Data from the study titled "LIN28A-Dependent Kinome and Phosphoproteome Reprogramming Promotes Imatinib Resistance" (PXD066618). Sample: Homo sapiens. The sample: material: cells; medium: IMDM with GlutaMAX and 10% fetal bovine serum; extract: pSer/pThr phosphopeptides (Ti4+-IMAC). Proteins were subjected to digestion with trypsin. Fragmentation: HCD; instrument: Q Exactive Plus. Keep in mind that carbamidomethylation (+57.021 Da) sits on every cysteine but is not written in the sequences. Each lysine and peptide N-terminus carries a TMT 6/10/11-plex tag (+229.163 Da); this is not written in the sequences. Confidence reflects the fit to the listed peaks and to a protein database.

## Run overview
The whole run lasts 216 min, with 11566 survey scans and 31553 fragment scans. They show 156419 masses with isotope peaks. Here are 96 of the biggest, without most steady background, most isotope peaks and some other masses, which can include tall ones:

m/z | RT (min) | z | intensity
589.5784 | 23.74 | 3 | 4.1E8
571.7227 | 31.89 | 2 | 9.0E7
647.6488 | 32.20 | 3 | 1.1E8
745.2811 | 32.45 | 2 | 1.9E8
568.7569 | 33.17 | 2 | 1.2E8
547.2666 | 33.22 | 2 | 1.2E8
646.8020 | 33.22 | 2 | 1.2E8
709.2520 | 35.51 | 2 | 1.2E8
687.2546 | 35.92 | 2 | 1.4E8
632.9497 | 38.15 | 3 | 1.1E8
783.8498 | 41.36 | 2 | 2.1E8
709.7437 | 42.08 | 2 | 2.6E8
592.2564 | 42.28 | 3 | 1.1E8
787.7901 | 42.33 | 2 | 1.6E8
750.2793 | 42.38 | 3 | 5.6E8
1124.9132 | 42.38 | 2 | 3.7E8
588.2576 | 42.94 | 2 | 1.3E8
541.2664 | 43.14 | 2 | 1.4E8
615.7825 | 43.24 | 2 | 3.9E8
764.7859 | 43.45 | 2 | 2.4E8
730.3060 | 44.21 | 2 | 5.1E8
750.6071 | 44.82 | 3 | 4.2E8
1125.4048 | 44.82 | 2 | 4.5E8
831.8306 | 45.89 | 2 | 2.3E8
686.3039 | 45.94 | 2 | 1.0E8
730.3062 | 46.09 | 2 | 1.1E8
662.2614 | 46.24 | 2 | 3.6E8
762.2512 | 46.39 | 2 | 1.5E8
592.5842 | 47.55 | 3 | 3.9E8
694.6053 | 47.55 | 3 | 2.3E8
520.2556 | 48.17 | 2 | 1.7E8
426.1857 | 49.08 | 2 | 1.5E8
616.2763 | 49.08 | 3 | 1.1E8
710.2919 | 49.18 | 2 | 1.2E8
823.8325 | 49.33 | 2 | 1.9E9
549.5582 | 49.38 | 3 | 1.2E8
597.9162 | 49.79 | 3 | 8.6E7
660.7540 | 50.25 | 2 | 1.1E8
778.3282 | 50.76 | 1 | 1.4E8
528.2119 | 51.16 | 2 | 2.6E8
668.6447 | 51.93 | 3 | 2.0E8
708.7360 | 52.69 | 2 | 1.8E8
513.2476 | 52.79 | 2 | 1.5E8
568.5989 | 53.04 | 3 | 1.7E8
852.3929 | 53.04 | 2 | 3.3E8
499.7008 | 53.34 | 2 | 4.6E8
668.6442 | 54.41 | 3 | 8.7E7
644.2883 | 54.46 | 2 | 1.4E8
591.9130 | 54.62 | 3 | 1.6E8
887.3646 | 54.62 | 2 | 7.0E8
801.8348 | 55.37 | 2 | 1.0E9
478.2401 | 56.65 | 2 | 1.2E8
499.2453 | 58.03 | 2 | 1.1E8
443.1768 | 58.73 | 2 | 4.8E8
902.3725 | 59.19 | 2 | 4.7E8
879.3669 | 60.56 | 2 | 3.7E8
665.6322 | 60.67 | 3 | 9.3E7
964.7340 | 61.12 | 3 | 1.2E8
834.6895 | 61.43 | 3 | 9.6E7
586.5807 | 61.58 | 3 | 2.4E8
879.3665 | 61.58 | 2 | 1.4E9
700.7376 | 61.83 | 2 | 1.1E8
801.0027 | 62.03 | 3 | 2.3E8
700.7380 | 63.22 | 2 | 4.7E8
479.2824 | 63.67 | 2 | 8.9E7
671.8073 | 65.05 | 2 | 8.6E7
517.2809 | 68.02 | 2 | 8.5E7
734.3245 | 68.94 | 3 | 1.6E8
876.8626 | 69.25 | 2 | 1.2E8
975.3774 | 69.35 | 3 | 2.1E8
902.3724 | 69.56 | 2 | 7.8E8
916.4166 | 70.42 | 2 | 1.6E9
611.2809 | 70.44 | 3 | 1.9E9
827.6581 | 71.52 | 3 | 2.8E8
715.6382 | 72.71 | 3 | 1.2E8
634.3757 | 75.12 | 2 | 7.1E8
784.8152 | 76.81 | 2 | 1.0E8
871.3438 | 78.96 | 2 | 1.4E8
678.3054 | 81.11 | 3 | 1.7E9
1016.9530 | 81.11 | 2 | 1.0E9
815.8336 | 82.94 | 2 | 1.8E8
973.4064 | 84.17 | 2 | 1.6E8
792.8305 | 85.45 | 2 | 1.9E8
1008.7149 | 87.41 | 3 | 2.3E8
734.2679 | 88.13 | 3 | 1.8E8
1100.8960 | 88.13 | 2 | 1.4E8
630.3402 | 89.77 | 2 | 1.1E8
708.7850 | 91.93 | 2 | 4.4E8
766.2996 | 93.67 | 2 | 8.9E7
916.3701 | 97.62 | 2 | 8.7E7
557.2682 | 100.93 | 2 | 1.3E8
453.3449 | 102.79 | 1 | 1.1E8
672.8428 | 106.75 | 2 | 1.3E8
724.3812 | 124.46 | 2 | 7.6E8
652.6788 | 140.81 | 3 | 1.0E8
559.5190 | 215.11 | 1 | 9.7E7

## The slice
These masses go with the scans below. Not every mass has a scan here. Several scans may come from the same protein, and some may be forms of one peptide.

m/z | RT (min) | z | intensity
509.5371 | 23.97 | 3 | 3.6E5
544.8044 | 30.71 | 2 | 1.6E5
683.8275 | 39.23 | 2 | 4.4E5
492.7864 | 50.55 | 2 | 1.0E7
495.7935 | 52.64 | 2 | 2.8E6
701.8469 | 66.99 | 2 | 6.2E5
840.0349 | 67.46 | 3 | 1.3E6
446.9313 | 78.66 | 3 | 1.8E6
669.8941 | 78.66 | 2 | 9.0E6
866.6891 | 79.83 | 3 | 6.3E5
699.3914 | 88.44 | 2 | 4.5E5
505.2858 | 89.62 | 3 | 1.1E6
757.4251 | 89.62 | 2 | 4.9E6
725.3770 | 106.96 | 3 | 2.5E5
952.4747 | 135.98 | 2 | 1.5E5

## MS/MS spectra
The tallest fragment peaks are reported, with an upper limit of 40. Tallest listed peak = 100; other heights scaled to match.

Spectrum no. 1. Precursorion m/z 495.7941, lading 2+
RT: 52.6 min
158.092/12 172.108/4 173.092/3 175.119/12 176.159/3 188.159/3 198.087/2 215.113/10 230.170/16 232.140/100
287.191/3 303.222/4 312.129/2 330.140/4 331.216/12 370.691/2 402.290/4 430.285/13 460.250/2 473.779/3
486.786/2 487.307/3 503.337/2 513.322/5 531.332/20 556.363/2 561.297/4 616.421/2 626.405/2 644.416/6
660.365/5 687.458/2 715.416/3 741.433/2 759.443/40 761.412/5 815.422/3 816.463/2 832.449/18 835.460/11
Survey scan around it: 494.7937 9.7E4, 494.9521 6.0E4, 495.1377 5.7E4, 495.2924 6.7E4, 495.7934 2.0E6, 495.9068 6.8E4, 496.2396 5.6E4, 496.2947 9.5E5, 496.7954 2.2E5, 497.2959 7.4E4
First choice: TVTLDGR
Estimated confidence: very high
Interpreted peaks: 175.119 is y1, 232.140 is y2, 460.250 is y4, 561.297 is y5, 660.365 is y6, 331.216 is b1, 430.285 is b2, 531.332 is b3, 644.416 is b4, 759.443 is b5, 816.463 is b6, 158.092 is y1-NH3, 215.113 is y2-NH3, 330.140 is y3-NH3, 513.322 is b3-H2O, 626.405 is b4-H2O, 741.433 is b5-H2O, 303.222 is a1, 402.290 is a2, 503.337 is a3, 616.421 is a4, 486.786 is precursor-H2O^2, 230.170 is tag ion

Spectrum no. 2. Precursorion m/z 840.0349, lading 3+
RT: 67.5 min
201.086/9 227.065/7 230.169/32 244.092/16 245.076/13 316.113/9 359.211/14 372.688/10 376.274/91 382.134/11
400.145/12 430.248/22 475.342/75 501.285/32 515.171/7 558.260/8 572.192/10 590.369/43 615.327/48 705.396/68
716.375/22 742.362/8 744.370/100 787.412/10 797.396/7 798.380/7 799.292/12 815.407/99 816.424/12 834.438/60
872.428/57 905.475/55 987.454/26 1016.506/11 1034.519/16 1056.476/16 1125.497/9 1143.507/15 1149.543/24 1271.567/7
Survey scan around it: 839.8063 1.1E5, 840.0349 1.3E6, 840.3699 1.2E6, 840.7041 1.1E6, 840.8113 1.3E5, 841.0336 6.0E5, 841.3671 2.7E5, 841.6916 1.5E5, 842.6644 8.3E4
First choice: EAANEAGDS(+79.97)SQDEAEDDVK
Estimated confidence: moderate
Runners-up: EAANEAGDSS(+79.97)QDEAEDDVK (very low)
Localization is not certain.
Interpreted peaks (first sequence): 376.274 is y1, 475.342 is y2, 590.369 is y3, 705.396 is y4, 834.438 is y5, 905.475 is y6, 1034.519 is y7, 1149.543 is y8, 359.211 is b1, 430.248 is b2, 501.285 is b3, 615.327 is b4, 744.370 is b5, 815.407 is b6, 872.428 is b7, 987.454 is b8, 816.424 is y5-H2O, 1016.506 is y7-H2O, 797.396 is b6-H2O, 798.380 is b6-NH3, 1056.476 is b9-H3PO4, 1143.507 is b10-H3PO4, 1271.567 is b11-H3PO4, 716.375 is a5, 787.412 is a6, 201.086 is EA internal, 227.065 is DE-H2O internal, 244.092 is NE internal, 245.076 is DE internal, 316.113 is DEA internal, 230.169 is tag ion

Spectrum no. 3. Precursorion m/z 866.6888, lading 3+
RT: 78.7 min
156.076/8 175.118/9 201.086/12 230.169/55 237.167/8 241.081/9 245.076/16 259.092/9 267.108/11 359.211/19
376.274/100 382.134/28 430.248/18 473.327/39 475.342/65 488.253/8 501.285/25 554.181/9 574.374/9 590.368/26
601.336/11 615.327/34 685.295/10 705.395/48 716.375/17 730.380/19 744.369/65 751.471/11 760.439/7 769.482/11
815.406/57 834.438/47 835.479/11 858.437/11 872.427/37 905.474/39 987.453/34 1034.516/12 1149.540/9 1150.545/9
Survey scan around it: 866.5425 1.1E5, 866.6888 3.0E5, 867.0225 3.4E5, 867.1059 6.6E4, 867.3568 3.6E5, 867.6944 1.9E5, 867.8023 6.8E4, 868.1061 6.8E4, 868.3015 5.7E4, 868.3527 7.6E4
First choice: EAANEAGDS(+79.97)S(+79.97)QDEAEDDVK
Estimated confidence: very high
Interpreted peaks: 376.274 is y1, 475.342 is y2, 590.368 is y3, 705.395 is y4, 834.438 is y5, 905.474 is y6, 1034.516 is y7, 1149.540 is y8, 359.211 is b1, 430.248 is b2, 501.285 is b3, 615.327 is b4, 744.369 is b5, 815.406 is b6, 872.427 is b7, 987.453 is b8, 716.375 is a5, 201.086 is EA internal, 245.076 is DE internal, 230.169 is tag ion, 1150.545 is y8 iso1

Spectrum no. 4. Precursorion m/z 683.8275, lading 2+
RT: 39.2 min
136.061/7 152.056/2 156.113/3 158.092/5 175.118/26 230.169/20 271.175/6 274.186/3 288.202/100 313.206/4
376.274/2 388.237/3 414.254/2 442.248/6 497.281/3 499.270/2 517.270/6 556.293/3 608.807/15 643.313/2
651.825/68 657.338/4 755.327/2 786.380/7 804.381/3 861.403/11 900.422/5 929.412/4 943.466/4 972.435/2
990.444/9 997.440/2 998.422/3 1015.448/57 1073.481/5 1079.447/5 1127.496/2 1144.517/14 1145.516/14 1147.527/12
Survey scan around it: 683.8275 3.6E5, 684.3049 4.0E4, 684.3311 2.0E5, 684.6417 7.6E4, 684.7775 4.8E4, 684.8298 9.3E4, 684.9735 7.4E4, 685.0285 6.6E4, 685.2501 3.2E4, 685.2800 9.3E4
First choice: M(+15.99)EGGTENDLR
Estimated confidence: very high
Interpreted peaks: 175.118 is y1, 288.202 is y2, 517.270 is y4, 804.381 is y7, 861.403 is y8, 990.444 is y9, 1079.447 is b8, 158.092 is y1-NH3, 271.175 is y2-NH3, 972.435 is y9-H2O, 442.248 is b2-CH4SO, 499.270 is b3-CH4SO, 556.293 is b4-CH4SO, 657.338 is b5-CH4SO, 786.380 is b6-CH4SO, 900.422 is b7-CH4SO, 1015.448 is b8-CH4SO, 651.825 is precursor-CH4SO^2, 230.169 is tag ion

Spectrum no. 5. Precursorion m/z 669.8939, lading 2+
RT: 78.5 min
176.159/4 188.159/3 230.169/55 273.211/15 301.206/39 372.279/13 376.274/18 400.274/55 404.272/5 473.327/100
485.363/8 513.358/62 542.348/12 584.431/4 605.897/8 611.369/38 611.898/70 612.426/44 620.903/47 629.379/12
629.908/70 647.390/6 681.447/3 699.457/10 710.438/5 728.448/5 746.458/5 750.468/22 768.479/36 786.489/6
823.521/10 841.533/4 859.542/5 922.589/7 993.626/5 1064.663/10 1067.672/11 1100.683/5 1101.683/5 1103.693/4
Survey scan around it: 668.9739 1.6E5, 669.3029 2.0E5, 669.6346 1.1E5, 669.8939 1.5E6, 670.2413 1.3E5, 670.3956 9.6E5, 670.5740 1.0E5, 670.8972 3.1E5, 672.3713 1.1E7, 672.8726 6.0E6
First choice: AVIVSS(+79.97)PK
Estimated confidence: very high
Interpreted peaks: 376.274 is y1, 473.327 is y2, 301.206 is b1, 400.274 is b2, 513.358 is b3, 612.426 is b4, 699.457 is b5, 542.348 is y3-H3PO4, 629.379 is y4-H3PO4, 728.448 is y5-H3PO4, 841.533 is y6-H3PO4, 681.447 is b5-H2O, 768.479 is b6-H3PO4, 273.211 is a1, 372.279 is a2, 485.363 is a3, 584.431 is a4, 620.903 is precursor-H3PO4^2, 230.169 is tag ion

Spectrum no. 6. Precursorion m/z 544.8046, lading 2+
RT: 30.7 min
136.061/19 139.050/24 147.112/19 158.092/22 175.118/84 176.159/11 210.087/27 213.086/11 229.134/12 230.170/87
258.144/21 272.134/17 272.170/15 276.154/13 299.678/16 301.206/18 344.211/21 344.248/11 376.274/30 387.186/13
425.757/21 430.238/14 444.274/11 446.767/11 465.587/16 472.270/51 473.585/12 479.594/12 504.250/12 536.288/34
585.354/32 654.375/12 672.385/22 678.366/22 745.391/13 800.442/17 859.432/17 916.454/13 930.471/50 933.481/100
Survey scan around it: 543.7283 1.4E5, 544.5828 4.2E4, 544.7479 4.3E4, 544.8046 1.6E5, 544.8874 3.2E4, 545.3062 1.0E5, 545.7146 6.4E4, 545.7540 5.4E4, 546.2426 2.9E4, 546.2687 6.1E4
First choice: NQLSQNR
Estimated confidence: very high
Interpreted peaks: 175.118 is y1, 504.250 is y4, 745.391 is y6, 344.211 is b1, 472.270 is b2, 585.354 is b3, 672.385 is b4, 800.442 is b5, 158.092 is y1-NH3, 272.134 is y2-NH3, 654.375 is b4-H2O, 444.274 is a2, 536.288 is precursor-NH3^2, 230.170 is tag ion

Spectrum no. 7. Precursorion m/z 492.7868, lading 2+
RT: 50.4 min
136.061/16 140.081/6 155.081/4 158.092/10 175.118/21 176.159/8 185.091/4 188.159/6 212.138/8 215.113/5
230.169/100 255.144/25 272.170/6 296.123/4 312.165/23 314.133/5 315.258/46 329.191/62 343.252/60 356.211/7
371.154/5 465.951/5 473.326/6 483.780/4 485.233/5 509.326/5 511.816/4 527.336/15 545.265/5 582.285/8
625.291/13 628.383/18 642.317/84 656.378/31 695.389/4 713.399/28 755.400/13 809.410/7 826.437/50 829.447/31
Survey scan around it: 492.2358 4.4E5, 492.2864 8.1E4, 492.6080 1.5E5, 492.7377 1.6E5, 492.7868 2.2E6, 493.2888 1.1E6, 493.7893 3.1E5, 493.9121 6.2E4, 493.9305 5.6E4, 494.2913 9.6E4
First choice: LPSEGPR
Estimated confidence: very high
Interpreted peaks: 175.118 is y1, 272.170 is y2, 329.191 is y3, 545.265 is y5, 642.317 is y6, 343.252 is b1, 527.336 is b3, 656.378 is b4, 713.399 is b5, 158.092 is y1-NH3, 255.144 is y2-NH3, 312.165 is y3-NH3, 625.291 is y6-NH3, 509.326 is b3-H2O, 695.389 is b5-H2O, 315.258 is a1, 628.383 is a4, 483.780 is precursor-H2O^2, 155.081 is GP internal, 185.091 is PS internal, 296.123 is PSE-H2O internal, 314.133 is PSE internal, 371.154 is PSEG internal, 230.169 is tag ion

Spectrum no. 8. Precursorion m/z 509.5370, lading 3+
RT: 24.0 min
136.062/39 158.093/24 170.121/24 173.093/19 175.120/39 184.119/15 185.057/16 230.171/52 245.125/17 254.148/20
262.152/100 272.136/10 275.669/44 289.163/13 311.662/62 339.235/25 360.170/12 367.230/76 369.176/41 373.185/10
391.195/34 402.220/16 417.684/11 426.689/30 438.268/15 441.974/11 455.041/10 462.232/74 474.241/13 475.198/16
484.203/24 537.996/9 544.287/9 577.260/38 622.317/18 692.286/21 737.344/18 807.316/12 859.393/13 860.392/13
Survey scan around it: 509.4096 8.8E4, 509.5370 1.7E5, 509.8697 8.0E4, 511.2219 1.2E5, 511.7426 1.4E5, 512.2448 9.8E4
First choice: HAS(+79.97)DDDDAESR
Estimated confidence: very high
Interpreted peaks: 175.120 is y1, 262.152 is y2, 391.195 is y3, 462.232 is y4, 577.260 is y5, 692.286 is y6, 807.316 is y7, 367.230 is b1, 184.119 is b1^2, 438.268 is b2, 158.093 is y1-NH3, 245.125 is y2-NH3, 373.185 is y3-H2O, 254.148 is b3-H3PO4^2, 622.317 is b4-H3PO4, 311.662 is b4-H3PO4^2, 737.344 is b5-H3PO4, 369.176 is b5-H3PO4^2, 426.689 is b6-H3PO4^2, 484.203 is b7-H3PO4^2, 339.235 is a1, 230.171 is tag ion

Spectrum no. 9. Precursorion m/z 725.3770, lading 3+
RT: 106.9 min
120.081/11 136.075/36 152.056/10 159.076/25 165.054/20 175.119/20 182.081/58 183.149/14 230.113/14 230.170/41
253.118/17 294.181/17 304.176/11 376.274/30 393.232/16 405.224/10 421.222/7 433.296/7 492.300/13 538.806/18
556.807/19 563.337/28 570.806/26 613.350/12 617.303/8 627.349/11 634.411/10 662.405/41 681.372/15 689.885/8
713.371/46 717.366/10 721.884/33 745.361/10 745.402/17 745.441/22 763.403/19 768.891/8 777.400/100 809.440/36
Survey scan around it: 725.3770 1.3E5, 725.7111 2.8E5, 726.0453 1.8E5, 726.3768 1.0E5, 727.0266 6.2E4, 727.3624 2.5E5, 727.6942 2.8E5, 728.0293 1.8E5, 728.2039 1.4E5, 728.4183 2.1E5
First choice: YVAVM(+15.99)PPHIGDQPLTGAY
Estimated confidence: very high
Interpreted peaks: 182.081 is y1, 253.118 is y2, 393.232 is b1, 492.300 is b2, 563.337 is b3, 662.405 is b4, 809.440 is b5, 570.806 is b8^2, 627.349 is b9^2, 713.371 is b11^2, 777.400 is b12^2, 745.441 is b5-CH4SO, 768.891 is b12-NH3^2, 634.411 is a4, 159.076 is TG internal, 230.113 is TGA internal, 405.224 is PHIG internal, 617.303 is PPHIGD internal, 136.075 is imm. Y, 230.170 is tag ion

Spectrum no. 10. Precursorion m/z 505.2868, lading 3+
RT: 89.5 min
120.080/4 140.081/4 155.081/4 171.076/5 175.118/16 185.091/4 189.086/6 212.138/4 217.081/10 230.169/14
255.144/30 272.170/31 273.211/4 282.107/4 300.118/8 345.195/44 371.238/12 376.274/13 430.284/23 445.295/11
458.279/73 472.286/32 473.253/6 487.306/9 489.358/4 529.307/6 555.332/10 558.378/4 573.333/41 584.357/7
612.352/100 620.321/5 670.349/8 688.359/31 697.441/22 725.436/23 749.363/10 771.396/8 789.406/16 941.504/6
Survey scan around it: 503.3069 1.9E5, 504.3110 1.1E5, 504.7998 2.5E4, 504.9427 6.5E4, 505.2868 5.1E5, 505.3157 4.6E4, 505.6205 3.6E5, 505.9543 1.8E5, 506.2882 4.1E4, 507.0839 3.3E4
First choice: DIPGLTDTTVPR
Estimated confidence: very high
Interpreted peaks: 175.118 is y1, 272.170 is y2, 371.238 is y3, 472.286 is y4, 573.333 is y5, 688.359 is y6, 789.406 is y7, 345.195 is b1, 458.279 is b2, 555.332 is b3, 612.352 is b4, 725.436 is b5, 941.504 is b7, 255.144 is y2-NH3, 670.349 is y6-H2O, 771.396 is y7-H2O, 430.284 is a2, 584.357 is a4, 697.441 is a5, 155.081 is PG internal, 189.086 is TD-CO internal, 217.081 is TD internal, 230.169 is tag ion

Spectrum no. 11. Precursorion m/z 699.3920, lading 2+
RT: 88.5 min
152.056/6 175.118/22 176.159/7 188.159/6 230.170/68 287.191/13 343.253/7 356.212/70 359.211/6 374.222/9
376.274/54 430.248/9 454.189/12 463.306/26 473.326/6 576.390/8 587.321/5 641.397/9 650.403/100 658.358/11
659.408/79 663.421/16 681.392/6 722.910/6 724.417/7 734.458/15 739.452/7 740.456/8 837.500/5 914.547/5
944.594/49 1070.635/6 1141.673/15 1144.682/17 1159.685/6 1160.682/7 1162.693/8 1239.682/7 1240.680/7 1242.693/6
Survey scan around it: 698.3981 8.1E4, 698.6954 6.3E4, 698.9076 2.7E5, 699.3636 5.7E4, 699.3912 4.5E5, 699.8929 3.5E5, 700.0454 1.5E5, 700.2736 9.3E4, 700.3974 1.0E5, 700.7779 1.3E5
First choice: GS(+79.97)PLASISK
Estimated confidence: very high
Interpreted peaks: 376.274 is y1, 463.306 is y2, 576.390 is y3, 663.421 is y4, 734.458 is y5, 944.594 is y7, 287.191 is b1, 454.189 is b2, 356.212 is b2-H3PO4, 724.417 is b6-H3PO4, 837.500 is b7-H3PO4, 650.403 is precursor-H3PO4^2, 230.170 is tag ion

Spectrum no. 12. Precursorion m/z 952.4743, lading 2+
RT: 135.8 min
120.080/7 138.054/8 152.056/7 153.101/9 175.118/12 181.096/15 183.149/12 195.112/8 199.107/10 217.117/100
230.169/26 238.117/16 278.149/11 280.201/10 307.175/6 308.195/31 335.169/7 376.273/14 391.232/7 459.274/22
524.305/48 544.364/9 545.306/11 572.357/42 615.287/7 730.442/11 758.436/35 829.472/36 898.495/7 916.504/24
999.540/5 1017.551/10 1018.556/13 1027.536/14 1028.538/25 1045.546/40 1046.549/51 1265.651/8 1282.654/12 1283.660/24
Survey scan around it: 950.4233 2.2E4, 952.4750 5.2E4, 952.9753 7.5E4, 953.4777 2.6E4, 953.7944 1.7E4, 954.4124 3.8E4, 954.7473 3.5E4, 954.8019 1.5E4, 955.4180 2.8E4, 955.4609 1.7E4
First choice: TQLWASEPGT(+79.97)PPLPT
Estimated confidence: very high
Interpreted peaks: 217.117 is y2, 524.305 is y5, 459.274 is b2, 572.357 is b3, 758.436 is b4, 829.472 is b5, 916.504 is b6, 1045.546 is b7, 199.107 is y2-H2O, 898.495 is b6-H2O, 1027.536 is b7-H2O, 1282.654 is b10-H3PO4, 544.364 is a3, 730.442 is a4, 1017.551 is a7, 195.112 is PP internal, 308.195 is PPL internal, 230.169 is tag ion, 1046.549 is b7 iso1

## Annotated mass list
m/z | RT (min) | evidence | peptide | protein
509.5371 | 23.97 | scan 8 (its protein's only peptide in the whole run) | HAS(+79.97)DDDDAESR | INO80D (rests on one peptide)
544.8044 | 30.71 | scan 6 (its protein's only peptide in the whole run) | NQLSQNR | MTA2 (rests on one peptide)
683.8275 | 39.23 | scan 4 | M(+15.99)EGGTENDLR | SRRT
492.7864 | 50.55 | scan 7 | LPSEGPR | BLVRB
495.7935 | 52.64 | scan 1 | TVTLDGR | BLVRB
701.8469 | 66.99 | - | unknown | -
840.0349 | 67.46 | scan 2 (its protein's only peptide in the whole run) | EAANEAGDS(+79.97)SQDEAEDDVK (site uncertain) | POLR3E (rests on one peptide)
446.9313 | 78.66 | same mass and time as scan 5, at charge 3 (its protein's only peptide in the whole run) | AVIVSS(+79.97)PK | ZNF638 (rests on one peptide)
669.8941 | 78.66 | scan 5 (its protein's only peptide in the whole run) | AVIVSS(+79.97)PK | ZNF638 (rests on one peptide)
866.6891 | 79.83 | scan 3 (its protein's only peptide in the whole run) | EAANEAGDS(+79.97)S(+79.97)QDEAEDDVK | POLR3E (rests on one peptide)
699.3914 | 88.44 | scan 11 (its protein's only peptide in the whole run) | GS(+79.97)PLASISK | NSD1 (rests on one peptide)
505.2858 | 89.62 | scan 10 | DIPGLTDTTVPR | RPS6
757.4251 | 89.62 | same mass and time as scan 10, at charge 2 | DIPGLTDTTVPR | RPS6
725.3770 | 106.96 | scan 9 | YVAVM(+15.99)PPHIGDQPLTGAY | BLVRB
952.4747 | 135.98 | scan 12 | TQLWASEPGT(+79.97)PPLPT | SRRT

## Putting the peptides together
- Scans 1, 7 and 9: 3 peptides of Flavin reductase (NADPH) (BLVRB, P30043). These scans cover residues 40-46 and 146-170 of its 206 residues.
- Scans 4 and 12: 2 peptides of Serrate RNA effector molecule homolog (SRRT, Q9BXP5). These scans cover residues 257-266 and 535-549 of its 876 residues.